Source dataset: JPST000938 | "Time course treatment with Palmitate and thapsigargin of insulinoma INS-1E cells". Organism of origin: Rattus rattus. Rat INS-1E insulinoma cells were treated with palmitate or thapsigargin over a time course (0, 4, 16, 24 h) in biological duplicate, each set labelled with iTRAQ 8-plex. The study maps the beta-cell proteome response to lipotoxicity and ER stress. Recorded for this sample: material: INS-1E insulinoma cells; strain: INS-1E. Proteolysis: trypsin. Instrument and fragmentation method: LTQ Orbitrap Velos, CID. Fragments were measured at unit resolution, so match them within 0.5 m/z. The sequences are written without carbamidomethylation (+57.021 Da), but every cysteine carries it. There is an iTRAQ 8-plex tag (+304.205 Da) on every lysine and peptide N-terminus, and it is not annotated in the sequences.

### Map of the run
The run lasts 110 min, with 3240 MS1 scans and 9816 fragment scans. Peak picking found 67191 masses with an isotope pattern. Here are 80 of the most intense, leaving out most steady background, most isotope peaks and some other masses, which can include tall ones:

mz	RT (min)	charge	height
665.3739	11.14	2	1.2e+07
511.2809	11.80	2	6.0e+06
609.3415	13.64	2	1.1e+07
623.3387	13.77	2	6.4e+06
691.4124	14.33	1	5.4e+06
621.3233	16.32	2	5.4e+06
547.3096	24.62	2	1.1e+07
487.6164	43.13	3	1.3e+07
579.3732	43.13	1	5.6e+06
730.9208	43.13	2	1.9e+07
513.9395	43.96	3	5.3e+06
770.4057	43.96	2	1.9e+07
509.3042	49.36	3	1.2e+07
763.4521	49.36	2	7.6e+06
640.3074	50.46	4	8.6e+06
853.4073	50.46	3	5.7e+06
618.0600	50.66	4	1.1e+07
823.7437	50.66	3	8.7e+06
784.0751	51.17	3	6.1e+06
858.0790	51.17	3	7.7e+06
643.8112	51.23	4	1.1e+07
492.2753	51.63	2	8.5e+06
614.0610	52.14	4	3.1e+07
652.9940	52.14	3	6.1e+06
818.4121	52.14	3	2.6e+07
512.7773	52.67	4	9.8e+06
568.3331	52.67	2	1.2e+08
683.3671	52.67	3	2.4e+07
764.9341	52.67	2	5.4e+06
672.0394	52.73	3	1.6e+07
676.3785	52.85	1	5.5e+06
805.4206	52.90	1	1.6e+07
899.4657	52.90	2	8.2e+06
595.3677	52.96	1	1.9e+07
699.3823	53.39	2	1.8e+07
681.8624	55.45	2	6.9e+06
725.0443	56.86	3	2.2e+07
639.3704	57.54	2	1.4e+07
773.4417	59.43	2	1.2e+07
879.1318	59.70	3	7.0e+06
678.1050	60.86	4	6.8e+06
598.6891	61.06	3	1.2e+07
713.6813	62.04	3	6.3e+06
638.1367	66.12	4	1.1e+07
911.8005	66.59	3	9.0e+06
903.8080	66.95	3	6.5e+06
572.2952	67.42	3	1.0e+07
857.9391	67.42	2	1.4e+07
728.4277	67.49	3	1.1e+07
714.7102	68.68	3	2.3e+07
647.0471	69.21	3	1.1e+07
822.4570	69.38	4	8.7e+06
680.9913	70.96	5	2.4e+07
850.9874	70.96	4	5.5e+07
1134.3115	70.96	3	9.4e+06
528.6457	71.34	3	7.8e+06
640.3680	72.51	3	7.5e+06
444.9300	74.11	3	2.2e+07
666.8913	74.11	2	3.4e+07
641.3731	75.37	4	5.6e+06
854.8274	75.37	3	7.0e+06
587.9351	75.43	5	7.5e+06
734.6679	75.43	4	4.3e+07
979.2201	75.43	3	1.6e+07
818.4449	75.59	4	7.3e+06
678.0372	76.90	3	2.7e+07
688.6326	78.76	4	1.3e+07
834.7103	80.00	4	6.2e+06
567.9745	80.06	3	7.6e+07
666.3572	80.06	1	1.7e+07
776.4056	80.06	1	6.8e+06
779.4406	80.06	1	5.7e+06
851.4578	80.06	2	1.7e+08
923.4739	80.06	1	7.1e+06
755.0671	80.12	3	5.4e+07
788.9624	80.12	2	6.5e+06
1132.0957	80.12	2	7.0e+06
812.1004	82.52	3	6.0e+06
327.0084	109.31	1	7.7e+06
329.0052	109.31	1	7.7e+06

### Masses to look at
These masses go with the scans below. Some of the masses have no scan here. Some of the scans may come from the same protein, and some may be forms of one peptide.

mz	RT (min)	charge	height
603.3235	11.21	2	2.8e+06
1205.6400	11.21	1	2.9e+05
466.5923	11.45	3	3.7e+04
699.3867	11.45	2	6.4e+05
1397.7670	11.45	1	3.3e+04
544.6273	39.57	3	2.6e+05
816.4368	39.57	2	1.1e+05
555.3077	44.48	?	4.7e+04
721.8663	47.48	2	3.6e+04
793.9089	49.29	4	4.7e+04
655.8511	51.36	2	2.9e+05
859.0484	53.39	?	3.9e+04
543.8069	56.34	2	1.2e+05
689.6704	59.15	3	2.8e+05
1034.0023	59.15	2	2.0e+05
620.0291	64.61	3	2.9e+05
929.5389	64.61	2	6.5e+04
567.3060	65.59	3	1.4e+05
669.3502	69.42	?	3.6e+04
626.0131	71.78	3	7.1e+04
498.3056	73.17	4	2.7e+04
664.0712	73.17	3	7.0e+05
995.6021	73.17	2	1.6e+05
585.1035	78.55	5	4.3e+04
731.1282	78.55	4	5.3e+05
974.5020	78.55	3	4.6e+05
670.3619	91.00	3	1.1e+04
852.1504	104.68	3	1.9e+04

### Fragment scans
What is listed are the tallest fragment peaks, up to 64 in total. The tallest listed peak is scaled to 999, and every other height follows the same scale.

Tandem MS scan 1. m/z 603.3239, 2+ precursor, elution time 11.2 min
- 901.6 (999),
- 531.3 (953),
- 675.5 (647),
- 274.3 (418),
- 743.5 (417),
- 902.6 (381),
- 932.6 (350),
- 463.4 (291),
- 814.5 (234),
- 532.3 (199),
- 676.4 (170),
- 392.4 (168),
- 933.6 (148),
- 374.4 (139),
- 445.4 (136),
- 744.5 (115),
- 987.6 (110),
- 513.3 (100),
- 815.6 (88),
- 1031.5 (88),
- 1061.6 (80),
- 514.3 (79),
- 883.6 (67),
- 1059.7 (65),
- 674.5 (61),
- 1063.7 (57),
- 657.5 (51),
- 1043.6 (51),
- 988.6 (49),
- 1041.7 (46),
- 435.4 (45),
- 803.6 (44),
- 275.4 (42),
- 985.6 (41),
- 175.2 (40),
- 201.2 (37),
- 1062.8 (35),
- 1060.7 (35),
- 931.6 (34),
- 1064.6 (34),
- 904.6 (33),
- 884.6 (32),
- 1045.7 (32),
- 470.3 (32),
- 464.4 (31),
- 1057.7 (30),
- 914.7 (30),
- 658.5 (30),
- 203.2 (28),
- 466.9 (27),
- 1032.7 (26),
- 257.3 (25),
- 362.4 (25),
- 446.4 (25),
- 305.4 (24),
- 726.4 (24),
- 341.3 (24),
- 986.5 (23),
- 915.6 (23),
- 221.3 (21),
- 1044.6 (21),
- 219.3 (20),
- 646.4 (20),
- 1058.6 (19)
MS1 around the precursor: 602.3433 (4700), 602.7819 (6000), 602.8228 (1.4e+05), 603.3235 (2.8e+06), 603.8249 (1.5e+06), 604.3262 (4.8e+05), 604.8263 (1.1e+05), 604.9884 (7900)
ID: SAPDQEVR
Probability: 0.99
Protein: ADP-ribosylation factor-like protein 3 (Arl3, P37996, Rattus norvegicus)
Fragment annotation: 175.2 -> y1, 274.3 -> y2, 392.4 -> b1, 435.4 -> a2, 445.4 -> b2-H2O, 463.4 -> b2, 464.4 -> b2+i, 513.3 -> y4-H2O, 531.3 -> y4, 532.3 -> y4+i, 646.4 -> y5, 657.5 -> b4-H2O, 675.5 -> b4, 676.4 -> b4+i, 726.4 -> y6-NH3, 743.5 -> y6, 744.5 -> y6+i, 803.6 -> b5, 814.5 -> y7, 815.6 -> y7+i, 904.6 -> a6, 932.6 -> b6, 933.6 -> b6+i

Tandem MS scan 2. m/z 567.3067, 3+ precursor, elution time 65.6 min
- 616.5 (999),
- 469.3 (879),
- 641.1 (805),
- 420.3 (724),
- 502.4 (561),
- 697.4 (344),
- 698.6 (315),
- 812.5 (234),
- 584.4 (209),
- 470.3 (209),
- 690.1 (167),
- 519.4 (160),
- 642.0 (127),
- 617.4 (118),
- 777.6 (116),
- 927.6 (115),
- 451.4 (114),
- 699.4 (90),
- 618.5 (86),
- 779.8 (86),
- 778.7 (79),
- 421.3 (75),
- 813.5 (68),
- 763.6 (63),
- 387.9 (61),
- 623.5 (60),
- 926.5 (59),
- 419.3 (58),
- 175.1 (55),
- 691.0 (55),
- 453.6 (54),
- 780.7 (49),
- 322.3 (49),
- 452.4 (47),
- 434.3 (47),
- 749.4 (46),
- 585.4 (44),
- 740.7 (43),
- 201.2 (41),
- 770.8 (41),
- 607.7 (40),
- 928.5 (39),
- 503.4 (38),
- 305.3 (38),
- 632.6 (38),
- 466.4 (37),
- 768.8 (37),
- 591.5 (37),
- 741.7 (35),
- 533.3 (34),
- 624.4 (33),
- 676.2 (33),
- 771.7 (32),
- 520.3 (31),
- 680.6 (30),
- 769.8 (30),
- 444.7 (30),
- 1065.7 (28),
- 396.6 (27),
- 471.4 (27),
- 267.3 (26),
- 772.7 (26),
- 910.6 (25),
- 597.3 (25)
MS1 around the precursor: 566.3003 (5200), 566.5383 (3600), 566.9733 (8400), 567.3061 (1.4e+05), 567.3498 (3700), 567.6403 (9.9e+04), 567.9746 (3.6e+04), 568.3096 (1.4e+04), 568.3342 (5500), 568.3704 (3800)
ID: DVVRNDIDFFR
Probability: 0.99
Protein: B-TFIID TATA-box binding protein associated factor 1 (Btaf1, F1LW16, Rattus norvegicus)
Fragment annotation: 175.1 -> y1, 322.3 -> y2, 387.9 -> b4^2, 420.3 -> b1, 421.3 -> b1+i, 469.3 -> y3, 470.3 -> y3+i, 502.4 -> b6^2, 519.4 -> b2, 520.3 -> b2+i, 584.4 -> y4, 585.4 -> y4+i, 591.5 -> y9^2, 616.5 -> b8^2, 641.1 -> y10^2, 690.1 -> b9^2, 697.4 -> y5, 763.6 -> b10^2, 812.5 -> y6, 813.5 -> y6+i, 926.5 -> y7

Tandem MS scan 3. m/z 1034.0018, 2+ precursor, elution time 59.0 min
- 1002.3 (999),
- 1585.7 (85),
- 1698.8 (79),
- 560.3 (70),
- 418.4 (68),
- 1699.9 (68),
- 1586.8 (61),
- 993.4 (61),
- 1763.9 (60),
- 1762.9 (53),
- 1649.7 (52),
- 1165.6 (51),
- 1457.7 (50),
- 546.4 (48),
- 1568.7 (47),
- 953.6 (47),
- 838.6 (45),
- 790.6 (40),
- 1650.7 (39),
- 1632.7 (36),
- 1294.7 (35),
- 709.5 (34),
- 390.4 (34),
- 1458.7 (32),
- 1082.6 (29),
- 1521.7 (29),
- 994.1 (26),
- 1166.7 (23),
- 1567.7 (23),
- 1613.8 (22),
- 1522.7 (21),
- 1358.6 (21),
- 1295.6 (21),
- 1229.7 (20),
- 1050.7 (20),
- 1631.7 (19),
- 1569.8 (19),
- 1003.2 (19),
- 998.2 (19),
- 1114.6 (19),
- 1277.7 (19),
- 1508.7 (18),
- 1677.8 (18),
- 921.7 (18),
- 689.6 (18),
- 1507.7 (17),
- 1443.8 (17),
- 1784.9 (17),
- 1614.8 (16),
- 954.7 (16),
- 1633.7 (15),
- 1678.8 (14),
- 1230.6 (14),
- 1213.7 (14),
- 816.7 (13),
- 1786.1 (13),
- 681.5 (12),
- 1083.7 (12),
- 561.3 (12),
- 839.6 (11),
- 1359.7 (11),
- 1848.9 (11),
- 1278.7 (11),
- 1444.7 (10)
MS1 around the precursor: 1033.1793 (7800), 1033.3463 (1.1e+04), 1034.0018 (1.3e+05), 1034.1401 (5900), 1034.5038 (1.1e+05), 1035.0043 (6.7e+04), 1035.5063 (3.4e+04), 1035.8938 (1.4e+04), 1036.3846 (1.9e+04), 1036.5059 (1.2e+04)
ID: IQYEM[+15.9949]EYTEGISQR
Probability: 0.99
Protein: Mitochondrial fission factor (Mff, Q4KM98, Rattus norvegicus)
Fragment annotation: 418.4 -> b1, 546.4 -> b2, 560.3 -> y5, 561.3 -> y5+i, 709.5 -> b3, 790.6 -> y7, 838.6 -> b4, 839.6 -> b4+i, 953.6 -> y8, 954.7 -> y8+i, 1082.6 -> y9, 1083.7 -> y9+i, 1277.7 -> b7, 1278.7 -> b7+i, 1358.6 -> y11, 1359.7 -> y11+i, 1521.7 -> y12, 1522.7 -> y12+i, 1632.7 -> y13-NH3, 1633.7 -> y13-NH3+i, 1649.7 -> y13, 1650.7 -> y13+i

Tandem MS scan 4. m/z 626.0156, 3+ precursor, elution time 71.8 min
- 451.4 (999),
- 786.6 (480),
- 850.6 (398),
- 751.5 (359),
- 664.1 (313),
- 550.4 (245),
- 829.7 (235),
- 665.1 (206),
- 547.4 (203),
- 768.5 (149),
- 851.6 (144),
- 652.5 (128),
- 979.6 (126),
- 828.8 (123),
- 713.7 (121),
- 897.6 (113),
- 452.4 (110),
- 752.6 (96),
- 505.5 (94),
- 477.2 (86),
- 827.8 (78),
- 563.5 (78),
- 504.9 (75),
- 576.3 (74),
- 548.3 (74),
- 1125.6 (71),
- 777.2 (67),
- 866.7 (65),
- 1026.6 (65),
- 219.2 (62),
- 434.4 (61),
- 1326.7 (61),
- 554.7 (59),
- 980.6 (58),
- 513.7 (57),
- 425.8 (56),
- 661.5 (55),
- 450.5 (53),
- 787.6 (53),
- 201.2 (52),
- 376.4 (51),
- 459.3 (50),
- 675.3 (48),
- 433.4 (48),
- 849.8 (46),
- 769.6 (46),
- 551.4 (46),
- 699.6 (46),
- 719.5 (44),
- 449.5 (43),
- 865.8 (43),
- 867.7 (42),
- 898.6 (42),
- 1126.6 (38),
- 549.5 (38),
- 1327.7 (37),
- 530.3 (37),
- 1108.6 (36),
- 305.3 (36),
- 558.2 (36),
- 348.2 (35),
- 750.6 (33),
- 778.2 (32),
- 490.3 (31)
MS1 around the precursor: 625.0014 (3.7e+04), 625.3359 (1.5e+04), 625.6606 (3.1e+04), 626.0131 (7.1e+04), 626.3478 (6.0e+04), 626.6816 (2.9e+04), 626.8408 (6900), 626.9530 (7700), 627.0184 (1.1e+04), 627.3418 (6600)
ID: EAFVVEEW[+31.9898]VK
Probability: 0.90
Protein: Coatomer subunit beta' (Copb2, O35142, Rattus norvegicus)
Fragment annotation: 425.8 -> b5^2, 433.4 -> y1-H2O, 449.5 -> y4^2, 451.4 -> y1, 452.4 -> y1+i, 477.2 -> a2, 490.3 -> b6^2, 504.9 -> y5-H2O^2, 505.5 -> b2, 550.4 -> y2, 551.4 -> y2+i, 563.5 -> y6^2, 652.5 -> b3, 664.1 -> b8^2, 713.7 -> b9^2, 750.6 -> y3-H2O, 751.5 -> b4, 752.6 -> b4+i, 768.5 -> y3, 769.6 -> y3+i, 850.6 -> b5, 851.6 -> b5+i, 897.6 -> y4, 898.6 -> y4+i, 979.6 -> b6, 980.6 -> b6+i, 1026.6 -> y5, 1108.6 -> b7, 1125.6 -> y6, 1126.6 -> y6+i, 1326.7 -> b8, 1327.7 -> b8+i

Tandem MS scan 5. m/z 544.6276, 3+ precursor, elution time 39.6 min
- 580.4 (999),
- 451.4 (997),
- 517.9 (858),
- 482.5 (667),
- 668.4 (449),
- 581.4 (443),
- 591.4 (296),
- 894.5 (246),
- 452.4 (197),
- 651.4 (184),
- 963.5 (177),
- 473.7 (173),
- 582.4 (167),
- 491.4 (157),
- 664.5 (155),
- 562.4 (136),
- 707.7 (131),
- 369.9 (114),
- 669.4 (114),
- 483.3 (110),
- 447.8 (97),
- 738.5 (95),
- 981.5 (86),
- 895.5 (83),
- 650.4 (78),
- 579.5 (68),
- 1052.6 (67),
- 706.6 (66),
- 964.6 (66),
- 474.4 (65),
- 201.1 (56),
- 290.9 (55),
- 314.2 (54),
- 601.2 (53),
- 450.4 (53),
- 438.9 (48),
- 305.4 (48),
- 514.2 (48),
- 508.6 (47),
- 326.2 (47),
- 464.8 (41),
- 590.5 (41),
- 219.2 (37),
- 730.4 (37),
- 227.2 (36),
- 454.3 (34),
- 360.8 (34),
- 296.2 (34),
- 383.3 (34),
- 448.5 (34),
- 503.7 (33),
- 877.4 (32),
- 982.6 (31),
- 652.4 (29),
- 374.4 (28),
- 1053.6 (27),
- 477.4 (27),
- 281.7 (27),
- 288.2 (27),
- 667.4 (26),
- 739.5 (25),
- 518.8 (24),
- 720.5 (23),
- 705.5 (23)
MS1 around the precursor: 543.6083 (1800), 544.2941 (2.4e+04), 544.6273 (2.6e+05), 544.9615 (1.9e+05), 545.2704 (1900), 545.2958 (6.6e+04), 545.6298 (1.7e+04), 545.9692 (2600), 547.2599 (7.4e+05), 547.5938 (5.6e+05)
ID: FESPESAEK
Probability: 0.99
Protein: Myelin expression factor 2 (Myef2, A0A0G2K402, Rattus norvegicus)
Fragment annotation: 369.9 -> y4^2, 383.3 -> b4^2, 447.8 -> b5^2, 451.4 -> y1, 482.5 -> b6-H2O^2 or y6^2, 491.4 -> b6^2, 562.4 -> y2-H2O, 580.4 -> y2, 591.4 -> b8^2, 650.4 -> b3-H2O, 651.4 -> y3, 652.4 -> y3+i, 668.4 -> b3, 669.4 -> b3+i, 720.5 -> y4-H2O, 738.5 -> y4, 739.5 -> y4+i, 894.5 -> b5, 895.5 -> b5+i, 963.5 -> b6-H2O, 981.5 -> b6, 982.6 -> b6+i, 1052.6 -> b7, 1053.6 -> b7+i

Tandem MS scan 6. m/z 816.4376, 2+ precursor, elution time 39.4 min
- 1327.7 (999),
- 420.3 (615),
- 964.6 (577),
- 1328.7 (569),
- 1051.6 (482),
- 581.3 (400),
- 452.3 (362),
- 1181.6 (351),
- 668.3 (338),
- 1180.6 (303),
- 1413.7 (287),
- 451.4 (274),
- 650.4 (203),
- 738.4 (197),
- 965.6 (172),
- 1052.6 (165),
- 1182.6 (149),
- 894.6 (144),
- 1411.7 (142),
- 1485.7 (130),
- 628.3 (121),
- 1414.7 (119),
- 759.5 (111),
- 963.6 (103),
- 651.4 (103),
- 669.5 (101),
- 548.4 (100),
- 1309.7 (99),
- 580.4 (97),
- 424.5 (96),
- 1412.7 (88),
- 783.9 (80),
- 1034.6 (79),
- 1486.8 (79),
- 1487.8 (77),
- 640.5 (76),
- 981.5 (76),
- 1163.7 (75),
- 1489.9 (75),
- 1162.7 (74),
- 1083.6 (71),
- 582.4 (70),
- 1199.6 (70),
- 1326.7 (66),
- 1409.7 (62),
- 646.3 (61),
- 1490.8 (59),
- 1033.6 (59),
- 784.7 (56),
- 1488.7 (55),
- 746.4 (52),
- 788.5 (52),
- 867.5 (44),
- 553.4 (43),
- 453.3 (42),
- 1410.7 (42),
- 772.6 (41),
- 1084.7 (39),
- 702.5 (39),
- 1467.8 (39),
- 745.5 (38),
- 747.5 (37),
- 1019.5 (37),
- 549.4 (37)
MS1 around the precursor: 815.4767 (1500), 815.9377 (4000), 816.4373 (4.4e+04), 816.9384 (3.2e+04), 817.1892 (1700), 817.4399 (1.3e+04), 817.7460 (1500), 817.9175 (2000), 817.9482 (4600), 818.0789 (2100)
Same neutral mass as scan 5, in a different charge state and at about the same time. The peaks in common include scan 5's b3, b5, b6, b7, y1, y2, y3 and y4.
ID: FESPESAEK
Probability: 0.99
Protein: Myelin expression factor 2 (Myef2, A0A0G2K402, Rattus norvegicus)
Fragment annotation: 451.4 -> y1, 452.3 -> b1, 453.3 -> b1+i, 553.4 -> a2, 580.4 -> y2, 581.3 -> b2, 582.4 -> b2+i, 640.5 -> a3, 650.4 -> b3-H2O, 651.4 -> y3, 668.3 -> b3, 669.5 -> b3+i, 738.4 -> y4, 867.5 -> y5, 894.6 -> b5, 963.6 -> b6-H2O, 964.6 -> y6, 965.6 -> y6+i, 981.5 -> b6, 1033.6 -> y7-H2O, 1051.6 -> y7, 1052.6 -> b7, 1162.7 -> y8-H2O, 1180.6 -> y8, 1181.6 -> b8, 1182.6 -> b8+i

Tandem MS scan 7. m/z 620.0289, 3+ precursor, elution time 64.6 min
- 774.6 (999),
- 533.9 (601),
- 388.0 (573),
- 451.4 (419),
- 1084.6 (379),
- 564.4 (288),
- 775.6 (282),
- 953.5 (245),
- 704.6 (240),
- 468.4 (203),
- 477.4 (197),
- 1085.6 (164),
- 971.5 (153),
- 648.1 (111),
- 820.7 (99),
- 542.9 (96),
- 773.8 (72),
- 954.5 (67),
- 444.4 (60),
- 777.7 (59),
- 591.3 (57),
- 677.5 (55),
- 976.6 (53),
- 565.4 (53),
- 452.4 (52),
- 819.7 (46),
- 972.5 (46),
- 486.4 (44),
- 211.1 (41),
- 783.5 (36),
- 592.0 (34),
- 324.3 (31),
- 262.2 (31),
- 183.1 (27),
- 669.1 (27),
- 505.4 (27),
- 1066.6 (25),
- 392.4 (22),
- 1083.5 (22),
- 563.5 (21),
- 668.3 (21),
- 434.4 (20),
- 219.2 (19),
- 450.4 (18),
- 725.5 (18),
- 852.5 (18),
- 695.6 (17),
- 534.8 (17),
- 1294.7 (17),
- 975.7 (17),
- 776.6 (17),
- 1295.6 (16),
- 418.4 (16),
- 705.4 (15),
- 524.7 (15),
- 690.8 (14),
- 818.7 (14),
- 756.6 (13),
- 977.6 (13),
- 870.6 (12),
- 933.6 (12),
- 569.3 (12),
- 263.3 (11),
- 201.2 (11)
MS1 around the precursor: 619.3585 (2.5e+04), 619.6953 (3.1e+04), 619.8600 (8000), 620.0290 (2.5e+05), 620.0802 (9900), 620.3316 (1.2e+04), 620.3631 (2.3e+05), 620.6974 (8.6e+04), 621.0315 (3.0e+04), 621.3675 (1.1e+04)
ID: EAYDSTLPLIK
Probability: 0.99
Protein: Serine/threonine-protein kinase MRCK alpha (Cdc42bpa, O54874, Rattus norvegicus)
Fragment annotation: 388.0 -> y4^2, 444.4 -> y5^2, 451.4 -> y1, 452.4 -> y1+i, 477.4 -> a2 or b6-H2O^2, 505.4 -> b2, 533.9 -> b7-H2O^2, 542.9 -> b7^2, 564.4 -> y2, 565.4 -> y2+i, 591.3 -> b8^2, 648.1 -> b9^2, 668.3 -> b3, 704.6 -> b10^2, 774.6 -> y4, 775.6 -> y4+i, 783.5 -> b4, 953.5 -> b6-H2O, 954.5 -> b6-H2O+i, 971.5 -> b6, 972.5 -> b6+i, 1066.6 -> b7-H2O, 1084.6 -> b7, 1085.6 -> b7+i

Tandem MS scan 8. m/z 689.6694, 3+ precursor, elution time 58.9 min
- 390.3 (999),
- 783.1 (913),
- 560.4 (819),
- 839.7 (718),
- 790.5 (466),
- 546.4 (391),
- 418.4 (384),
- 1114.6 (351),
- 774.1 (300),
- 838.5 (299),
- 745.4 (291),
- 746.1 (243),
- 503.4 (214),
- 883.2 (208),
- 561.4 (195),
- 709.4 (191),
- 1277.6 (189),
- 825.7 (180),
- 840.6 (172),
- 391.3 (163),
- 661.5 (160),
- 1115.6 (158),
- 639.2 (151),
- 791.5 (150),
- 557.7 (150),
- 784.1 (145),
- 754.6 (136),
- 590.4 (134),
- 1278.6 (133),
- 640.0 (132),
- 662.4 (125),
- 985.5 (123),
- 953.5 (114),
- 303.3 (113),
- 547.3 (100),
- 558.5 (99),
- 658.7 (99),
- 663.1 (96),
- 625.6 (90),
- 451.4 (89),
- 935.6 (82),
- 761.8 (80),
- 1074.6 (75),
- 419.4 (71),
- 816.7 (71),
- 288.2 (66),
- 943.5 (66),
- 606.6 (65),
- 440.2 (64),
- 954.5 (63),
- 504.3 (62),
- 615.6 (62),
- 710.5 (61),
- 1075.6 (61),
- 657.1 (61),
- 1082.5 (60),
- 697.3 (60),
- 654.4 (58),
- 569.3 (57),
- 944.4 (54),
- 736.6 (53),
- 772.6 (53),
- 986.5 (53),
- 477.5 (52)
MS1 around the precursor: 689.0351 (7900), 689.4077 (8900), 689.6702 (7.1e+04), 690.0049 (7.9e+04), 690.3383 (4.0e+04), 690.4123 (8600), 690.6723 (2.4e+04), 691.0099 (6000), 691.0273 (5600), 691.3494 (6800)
The same neutral mass as scan 3, in a different charge state and at about the same time. Shared peaks include scan 3's b2, b3, b4, b7, y5, y7, y8 and y9.
ID: IQYEM[+15.9949]EYTEGISQR
Probability: 0.99
Protein: Mitochondrial fission factor (Mff, Q4KM98, Rattus norvegicus)
Fragment annotation: 303.3 -> y2, 390.3 -> y3 or a1, 418.4 -> b1, 419.4 -> b1+i, 477.5 -> y8^2, 503.4 -> y4, 504.3 -> y4+i, 546.4 -> b2, 547.3 -> b2+i, 560.4 -> y5, 561.4 -> y5+i, 615.6 -> y10^2, 639.2 -> b7^2, 709.4 -> b3, 710.5 -> b3+i, 745.4 -> b9-H2O^2, 754.6 -> b9^2, 774.1 -> b10-H2O^2, 783.1 -> b10^2, 790.5 -> y7, 791.5 -> y7+i, 825.7 -> y13^2, 838.5 -> b4, 839.7 -> b11^2, 883.2 -> b12^2, 953.5 -> y8, 954.5 -> y8+i, 985.5 -> b5, 986.5 -> b5+i, 1082.5 -> y9, 1114.6 -> b6, 1115.6 -> b6+i, 1277.6 -> b7, 1278.6 -> b7+i

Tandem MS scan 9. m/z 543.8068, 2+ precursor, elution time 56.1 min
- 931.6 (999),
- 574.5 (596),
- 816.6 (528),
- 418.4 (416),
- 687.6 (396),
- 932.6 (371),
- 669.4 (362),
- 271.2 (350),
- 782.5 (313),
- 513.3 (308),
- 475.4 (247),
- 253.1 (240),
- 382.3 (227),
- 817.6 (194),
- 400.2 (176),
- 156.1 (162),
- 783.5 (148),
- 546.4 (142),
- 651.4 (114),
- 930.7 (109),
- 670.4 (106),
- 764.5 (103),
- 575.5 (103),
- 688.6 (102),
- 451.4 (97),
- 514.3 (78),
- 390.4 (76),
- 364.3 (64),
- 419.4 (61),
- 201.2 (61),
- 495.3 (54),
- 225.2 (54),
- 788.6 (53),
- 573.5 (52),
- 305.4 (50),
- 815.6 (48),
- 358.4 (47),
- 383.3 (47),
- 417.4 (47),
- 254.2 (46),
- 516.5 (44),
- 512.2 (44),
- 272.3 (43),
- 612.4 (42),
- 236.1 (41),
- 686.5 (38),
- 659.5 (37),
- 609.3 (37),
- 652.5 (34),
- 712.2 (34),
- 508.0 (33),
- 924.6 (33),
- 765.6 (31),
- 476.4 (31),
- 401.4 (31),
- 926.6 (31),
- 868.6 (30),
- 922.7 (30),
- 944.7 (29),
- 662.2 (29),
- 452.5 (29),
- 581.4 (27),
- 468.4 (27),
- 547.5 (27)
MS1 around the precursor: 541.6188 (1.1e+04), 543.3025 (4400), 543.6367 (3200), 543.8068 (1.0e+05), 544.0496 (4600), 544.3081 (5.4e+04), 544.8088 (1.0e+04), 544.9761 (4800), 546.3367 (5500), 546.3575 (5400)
ID: LGVIEDH
Probability: 0.99
Protein: Endoplasmin (Hsp90b1, Q66HD0, Rattus norvegicus)
Fragment annotation: 156.1 -> y1, 253.1 -> y2-H2O, 271.2 -> y2, 382.3 -> y3-H2O, 383.3 -> y3-H2O+i, 390.4 -> a1, 400.2 -> y3, 401.4 -> y3+i, 418.4 -> b1, 419.4 -> b1+i, 475.4 -> b2, 476.4 -> b2+i, 495.3 -> y4-H2O, 513.3 -> y4, 514.3 -> y4+i, 546.4 -> a3, 574.5 -> b3, 575.5 -> b3+i, 612.4 -> y5, 651.4 -> y6-H2O, 652.5 -> y6-H2O+i, 659.5 -> a4, 669.4 -> y6, 670.4 -> y6+i, 687.6 -> b4, 688.6 -> b4+i, 788.6 -> a5, 816.6 -> b5, 817.6 -> b5+i, 931.6 -> b6, 932.6 -> b6+i

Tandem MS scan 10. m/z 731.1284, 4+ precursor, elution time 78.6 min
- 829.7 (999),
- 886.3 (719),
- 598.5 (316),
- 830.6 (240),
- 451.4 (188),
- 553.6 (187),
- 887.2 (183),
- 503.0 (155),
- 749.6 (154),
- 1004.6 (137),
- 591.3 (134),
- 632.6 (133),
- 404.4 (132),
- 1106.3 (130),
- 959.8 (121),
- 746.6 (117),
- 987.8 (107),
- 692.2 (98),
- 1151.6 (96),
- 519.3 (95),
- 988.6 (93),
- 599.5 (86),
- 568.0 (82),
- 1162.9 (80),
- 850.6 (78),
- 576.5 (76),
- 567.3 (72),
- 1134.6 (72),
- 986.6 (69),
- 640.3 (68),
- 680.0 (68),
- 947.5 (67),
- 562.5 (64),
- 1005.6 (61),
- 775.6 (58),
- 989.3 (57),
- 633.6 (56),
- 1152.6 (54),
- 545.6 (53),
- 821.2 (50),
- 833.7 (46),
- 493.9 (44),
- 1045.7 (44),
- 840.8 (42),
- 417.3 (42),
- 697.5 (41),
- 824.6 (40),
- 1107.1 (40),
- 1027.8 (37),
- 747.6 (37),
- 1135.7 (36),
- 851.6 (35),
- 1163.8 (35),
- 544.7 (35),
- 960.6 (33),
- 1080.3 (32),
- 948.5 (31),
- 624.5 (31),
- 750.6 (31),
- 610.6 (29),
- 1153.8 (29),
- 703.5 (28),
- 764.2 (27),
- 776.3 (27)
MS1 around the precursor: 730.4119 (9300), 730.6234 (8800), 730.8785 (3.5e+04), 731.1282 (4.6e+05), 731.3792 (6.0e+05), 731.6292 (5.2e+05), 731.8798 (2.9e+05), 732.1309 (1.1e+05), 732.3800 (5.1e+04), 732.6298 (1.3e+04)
ID: VDLNSNGFICDYELHELFK
Probability: 0.99
Protein: Plastin-3 (Pls3, Q63598, Rattus norvegicus)
Fragment annotation: 404.4 -> b1, 451.4 -> y1, 503.0 -> b7^2, 519.3 -> b2, 553.6 -> y10^3, 591.3 -> y11^3, 598.5 -> y2, 599.5 -> y2+i, 632.6 -> b3, 633.6 -> b3+i, 692.2 -> y8^2, 746.6 -> b4, 747.6 -> b4+i, 749.6 -> y9^2, 829.7 -> y10^2, 833.7 -> b5, 886.3 -> y11^2, 959.8 -> y12^2, 986.6 -> b7-H2O, 1004.6 -> b7, 1005.6 -> b7+i, 1106.3 -> b16^2, 1134.6 -> b8-NH3, 1135.7 -> b8-NH3+i, 1151.6 -> b8, 1152.6 -> b8+i, 1162.9 -> b17^2

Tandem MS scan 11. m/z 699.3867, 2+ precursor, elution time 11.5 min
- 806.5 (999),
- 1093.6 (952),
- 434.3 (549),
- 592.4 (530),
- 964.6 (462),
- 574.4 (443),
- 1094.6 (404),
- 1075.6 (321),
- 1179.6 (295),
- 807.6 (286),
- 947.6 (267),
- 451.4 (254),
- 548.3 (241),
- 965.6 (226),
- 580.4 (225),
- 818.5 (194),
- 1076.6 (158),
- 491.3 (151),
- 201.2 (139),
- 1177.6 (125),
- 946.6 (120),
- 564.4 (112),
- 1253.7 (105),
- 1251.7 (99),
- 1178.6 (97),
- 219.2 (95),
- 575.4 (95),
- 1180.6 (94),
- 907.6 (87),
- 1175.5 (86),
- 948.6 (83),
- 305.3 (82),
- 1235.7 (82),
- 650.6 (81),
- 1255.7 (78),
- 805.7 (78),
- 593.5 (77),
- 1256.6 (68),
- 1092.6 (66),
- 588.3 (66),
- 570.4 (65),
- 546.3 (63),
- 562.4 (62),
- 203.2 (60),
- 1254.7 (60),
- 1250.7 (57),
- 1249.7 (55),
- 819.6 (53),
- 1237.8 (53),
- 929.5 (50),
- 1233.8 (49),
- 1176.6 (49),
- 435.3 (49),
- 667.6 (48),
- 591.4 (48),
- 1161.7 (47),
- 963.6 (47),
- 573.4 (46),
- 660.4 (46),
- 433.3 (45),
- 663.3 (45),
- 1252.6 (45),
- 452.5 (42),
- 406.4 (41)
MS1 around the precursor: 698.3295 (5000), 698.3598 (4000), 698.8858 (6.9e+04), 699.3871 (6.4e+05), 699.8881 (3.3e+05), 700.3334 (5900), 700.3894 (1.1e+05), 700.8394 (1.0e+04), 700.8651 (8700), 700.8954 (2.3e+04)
ID: EGTPEEK
Probability: 0.98
Protein: Rab-like protein 3 (Rabl3, A0A8I5ZPU0, Rattus norvegicus)
Fragment annotation: 406.4 -> a1, 433.3 -> y1-H2O, 434.3 -> b1, 435.3 -> b1+i, 451.4 -> y1, 452.5 -> y1+i, 491.3 -> b2, 562.4 -> y2-H2O, 564.4 -> a3, 574.4 -> b3-H2O, 575.4 -> b3-H2O+i, 580.4 -> y2, 592.4 -> b3, 593.5 -> b3+i, 806.5 -> y4, 807.6 -> y4+i, 818.5 -> b5, 819.6 -> b5+i, 907.6 -> y5, 929.5 -> b6-H2O, 946.6 -> y6-H2O, 947.6 -> b6, 948.6 -> b6+i, 964.6 -> y6, 965.6 -> y6+i

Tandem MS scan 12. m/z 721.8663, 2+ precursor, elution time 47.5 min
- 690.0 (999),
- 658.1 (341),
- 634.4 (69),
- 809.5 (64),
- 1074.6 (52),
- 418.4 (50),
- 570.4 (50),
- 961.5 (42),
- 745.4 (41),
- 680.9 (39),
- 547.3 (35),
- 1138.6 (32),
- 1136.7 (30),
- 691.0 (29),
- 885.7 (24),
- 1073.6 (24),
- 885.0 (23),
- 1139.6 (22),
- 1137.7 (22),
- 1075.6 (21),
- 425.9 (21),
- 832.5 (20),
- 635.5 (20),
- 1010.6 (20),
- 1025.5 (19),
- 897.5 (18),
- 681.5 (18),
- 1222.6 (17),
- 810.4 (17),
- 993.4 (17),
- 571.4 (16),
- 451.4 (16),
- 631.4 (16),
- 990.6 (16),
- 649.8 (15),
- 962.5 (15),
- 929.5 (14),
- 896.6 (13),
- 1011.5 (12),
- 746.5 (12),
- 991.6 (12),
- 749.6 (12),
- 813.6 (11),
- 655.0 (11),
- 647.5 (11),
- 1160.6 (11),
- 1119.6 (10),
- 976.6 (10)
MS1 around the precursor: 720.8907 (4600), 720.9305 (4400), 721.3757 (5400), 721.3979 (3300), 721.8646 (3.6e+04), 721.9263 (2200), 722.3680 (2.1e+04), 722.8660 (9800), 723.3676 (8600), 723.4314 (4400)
ID: LEM[+15.9949]DLAM[+15.9949]QR
Probability: 0.90
Protein: E3 ubiquitin-protein ligase TRIM21 (Trim21, D4ACF2, Rattus norvegicus)
Fragment annotation: 418.4 -> b1, 547.3 -> b2, 634.4 -> y5, 635.5 -> y5+i, 809.5 -> b4, 810.4 -> b4+i

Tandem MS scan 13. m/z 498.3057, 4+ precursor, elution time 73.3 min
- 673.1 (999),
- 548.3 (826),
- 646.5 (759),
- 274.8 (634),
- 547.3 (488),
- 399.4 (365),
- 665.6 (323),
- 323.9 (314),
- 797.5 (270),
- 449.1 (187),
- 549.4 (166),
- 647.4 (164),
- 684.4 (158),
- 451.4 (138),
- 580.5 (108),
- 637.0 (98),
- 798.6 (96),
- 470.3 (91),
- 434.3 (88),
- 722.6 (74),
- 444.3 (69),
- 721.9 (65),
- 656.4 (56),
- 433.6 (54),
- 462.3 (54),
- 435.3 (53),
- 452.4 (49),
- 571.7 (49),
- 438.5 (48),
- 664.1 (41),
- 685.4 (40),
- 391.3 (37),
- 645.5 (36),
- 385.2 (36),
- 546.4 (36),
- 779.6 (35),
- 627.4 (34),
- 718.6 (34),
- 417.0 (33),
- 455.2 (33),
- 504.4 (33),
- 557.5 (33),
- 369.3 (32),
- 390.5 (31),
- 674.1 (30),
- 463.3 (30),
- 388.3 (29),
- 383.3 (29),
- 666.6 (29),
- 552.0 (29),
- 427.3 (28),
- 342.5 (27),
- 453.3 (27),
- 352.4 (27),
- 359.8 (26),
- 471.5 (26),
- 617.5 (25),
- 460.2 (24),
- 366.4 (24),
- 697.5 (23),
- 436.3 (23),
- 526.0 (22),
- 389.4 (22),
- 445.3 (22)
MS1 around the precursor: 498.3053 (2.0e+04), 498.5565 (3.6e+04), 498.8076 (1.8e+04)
ID: ELVPSDTLLGLPK
Probability: 0.99
Protein: Rho guanine nucleotide exchange factor 1 (Arhgef1, Q9Z1I6, Rattus norvegicus)
Fragment annotation: 323.9 -> b3^2, 434.3 -> b1, 451.4 -> y1, 452.4 -> y1+i, 547.3 -> b2, 548.3 -> y2, 549.4 -> y2+i, 580.5 -> b8^2, 637.0 -> b9^2, 646.5 -> b3, 647.4 -> b3+i, 665.6 -> b10^2, 673.1 -> y10^2, 718.6 -> y4

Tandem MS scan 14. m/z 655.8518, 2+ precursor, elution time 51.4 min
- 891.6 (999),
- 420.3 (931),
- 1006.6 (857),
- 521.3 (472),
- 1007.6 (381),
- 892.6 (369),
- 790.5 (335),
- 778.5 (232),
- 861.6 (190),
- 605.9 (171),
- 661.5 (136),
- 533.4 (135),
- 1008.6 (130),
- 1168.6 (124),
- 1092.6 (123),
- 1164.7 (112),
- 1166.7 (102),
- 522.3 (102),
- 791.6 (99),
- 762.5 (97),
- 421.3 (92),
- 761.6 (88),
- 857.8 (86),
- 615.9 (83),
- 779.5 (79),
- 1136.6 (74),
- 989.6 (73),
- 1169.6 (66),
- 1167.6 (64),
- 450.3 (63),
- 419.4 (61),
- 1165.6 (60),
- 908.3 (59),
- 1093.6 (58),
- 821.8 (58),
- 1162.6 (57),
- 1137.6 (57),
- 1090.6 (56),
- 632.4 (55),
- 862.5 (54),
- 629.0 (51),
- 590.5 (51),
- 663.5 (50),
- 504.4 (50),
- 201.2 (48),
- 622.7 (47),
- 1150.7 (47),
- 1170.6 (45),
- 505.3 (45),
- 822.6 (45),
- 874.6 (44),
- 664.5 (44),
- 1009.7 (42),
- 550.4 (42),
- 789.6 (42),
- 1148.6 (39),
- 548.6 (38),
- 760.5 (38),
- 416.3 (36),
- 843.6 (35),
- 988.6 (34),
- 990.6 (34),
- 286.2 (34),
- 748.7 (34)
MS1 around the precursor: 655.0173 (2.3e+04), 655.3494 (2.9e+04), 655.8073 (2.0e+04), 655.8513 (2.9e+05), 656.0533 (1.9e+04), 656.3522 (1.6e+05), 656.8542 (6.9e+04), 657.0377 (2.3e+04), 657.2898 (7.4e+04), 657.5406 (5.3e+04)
ID: DLQEAFQR
Probability: 0.99
Protein: Charged multivesicular body protein 7 (Chmp7, D4A7H9, Rattus norvegicus)
Fragment annotation: 286.2 -> y2-NH3, 420.3 -> b1, 421.3 -> b1+i, 450.3 -> y3, 504.4 -> y4-NH3, 521.3 -> y4, 522.3 -> y4+i, 533.4 -> b2, 632.4 -> y5-H2O, 661.5 -> b3, 760.5 -> y6-H2O, 762.5 -> a4, 778.5 -> y6, 779.5 -> y6+i, 790.5 -> b4, 791.6 -> b4+i, 843.6 -> b5-H2O, 861.6 -> b5, 862.5 -> b5+i, 874.6 -> y7-NH3, 891.6 -> y7, 892.6 -> y7+i, 1136.6 -> b7, 1137.6 -> b7+i

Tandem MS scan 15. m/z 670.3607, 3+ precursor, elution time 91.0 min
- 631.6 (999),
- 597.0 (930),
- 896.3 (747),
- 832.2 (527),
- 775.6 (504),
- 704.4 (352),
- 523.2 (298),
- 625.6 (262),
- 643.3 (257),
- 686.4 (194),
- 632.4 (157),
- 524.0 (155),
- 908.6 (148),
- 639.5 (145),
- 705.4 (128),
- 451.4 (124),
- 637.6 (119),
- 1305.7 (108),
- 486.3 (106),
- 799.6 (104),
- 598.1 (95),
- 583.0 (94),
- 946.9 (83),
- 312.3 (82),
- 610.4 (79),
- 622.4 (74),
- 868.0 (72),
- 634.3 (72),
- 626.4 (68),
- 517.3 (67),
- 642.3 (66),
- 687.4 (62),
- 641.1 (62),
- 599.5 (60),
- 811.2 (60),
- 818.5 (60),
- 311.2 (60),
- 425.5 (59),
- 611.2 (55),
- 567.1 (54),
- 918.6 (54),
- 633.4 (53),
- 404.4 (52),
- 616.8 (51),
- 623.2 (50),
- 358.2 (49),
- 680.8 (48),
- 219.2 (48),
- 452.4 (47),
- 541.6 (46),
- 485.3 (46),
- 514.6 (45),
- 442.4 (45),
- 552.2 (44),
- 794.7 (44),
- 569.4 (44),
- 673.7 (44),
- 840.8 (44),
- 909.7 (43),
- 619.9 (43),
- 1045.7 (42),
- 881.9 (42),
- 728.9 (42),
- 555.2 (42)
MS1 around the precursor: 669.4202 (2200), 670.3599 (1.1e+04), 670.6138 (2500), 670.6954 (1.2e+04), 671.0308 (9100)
ID: VLDFEHFLPM[+15.9949]LQTV
Probability: 0.70
Not ruled out: VLDFEHFLP[+15.9949]MLQTV (0.25)
The peaks do not settle the modification site.
Protein: Myosin light polypeptide 6 (Myl6, Q64119, Rattus norvegicus)
Fragment annotation under the best match: 219.2 -> y2, 404.4 -> b1, 517.3 -> b2, 523.2 -> b6^2, 597.0 -> b7^2, 686.4 -> y6-H2O, 704.4 -> y6, 705.4 -> y6+i, 775.6 -> b10^2, 832.2 -> b11^2, 896.3 -> b12^2, 908.6 -> b5, 909.7 -> b5+i, 946.9 -> b13^2, 1045.7 -> b6, 1305.7 -> b8

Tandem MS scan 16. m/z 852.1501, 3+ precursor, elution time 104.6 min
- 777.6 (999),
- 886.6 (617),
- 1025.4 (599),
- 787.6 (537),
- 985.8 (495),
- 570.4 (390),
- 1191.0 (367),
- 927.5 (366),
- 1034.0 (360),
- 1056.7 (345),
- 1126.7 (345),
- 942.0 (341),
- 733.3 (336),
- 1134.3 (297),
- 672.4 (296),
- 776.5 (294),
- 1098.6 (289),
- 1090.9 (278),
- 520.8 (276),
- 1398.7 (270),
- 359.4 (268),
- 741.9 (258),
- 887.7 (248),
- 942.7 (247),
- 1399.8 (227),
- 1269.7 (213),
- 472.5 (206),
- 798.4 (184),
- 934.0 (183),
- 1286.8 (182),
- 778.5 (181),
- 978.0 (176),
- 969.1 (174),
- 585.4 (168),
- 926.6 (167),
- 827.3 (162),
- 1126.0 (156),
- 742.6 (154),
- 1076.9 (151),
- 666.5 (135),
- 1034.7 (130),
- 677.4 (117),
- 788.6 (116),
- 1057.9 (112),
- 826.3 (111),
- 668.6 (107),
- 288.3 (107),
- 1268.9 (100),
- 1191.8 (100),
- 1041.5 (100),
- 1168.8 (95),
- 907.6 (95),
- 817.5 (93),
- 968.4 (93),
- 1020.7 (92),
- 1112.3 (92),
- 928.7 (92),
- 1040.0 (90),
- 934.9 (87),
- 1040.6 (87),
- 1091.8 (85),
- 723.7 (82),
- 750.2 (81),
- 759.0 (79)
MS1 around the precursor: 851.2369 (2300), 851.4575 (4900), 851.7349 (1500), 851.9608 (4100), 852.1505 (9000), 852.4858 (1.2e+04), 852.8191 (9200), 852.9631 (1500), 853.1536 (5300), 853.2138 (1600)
ID: unknown

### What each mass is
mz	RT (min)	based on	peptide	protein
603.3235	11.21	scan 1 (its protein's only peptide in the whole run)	SAPDQEVR	Arl3 (rests on one peptide)
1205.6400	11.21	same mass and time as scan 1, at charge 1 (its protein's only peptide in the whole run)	SAPDQEVR	Arl3 (rests on one peptide)
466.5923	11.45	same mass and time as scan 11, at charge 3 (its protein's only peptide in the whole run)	EGTPEEK	Rabl3 (rests on one peptide)
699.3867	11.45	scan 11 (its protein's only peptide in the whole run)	EGTPEEK	Rabl3 (rests on one peptide)
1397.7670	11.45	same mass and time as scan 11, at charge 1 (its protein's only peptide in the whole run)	EGTPEEK	Rabl3 (rests on one peptide)
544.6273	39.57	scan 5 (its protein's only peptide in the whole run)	FESPESAEK	Myef2 (rests on one peptide)
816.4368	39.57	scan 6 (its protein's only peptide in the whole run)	FESPESAEK	Myef2 (rests on one peptide)
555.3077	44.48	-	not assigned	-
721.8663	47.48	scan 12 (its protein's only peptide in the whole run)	LEM[+15.9949]DLAM[+15.9949]QR	Trim21 (rests on one peptide)
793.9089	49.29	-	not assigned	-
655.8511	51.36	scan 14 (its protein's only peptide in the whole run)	DLQEAFQR	Chmp7 (rests on one peptide)
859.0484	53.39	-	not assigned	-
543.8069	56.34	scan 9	LGVIEDH	Hsp90b1
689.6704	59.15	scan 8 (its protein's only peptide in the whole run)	IQYEM[+15.9949]EYTEGISQR	Mff (rests on one peptide)
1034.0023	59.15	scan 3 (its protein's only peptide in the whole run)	IQYEM[+15.9949]EYTEGISQR	Mff (rests on one peptide)
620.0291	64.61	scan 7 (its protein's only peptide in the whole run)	EAYDSTLPLIK	Cdc42bpa (rests on one peptide)
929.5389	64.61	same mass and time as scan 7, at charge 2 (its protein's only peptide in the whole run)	EAYDSTLPLIK	Cdc42bpa (rests on one peptide)
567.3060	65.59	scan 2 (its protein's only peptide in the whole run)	DVVRNDIDFFR	Btaf1 (rests on one peptide)
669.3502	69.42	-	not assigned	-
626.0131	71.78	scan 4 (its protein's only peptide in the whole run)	EAFVVEEW[+31.9898]VK	Copb2 (rests on one peptide)
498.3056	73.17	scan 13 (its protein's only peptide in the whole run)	ELVPSDTLLGLPK	Arhgef1 (rests on one peptide)
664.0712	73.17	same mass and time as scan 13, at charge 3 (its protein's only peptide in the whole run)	ELVPSDTLLGLPK	Arhgef1 (rests on one peptide)
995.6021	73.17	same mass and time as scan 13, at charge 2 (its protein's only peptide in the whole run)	ELVPSDTLLGLPK	Arhgef1 (rests on one peptide)
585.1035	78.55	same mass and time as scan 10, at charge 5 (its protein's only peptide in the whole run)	VDLNSNGFICDYELHELFK	Pls3 (rests on one peptide)
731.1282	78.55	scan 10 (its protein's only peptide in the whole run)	VDLNSNGFICDYELHELFK	Pls3 (rests on one peptide)
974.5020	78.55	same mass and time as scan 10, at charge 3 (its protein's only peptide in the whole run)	VDLNSNGFICDYELHELFK	Pls3 (rests on one peptide)
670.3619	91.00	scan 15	VLDFEHFLPM[+15.9949]LQTV (site uncertain)	Myl6
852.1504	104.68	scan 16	not assigned	-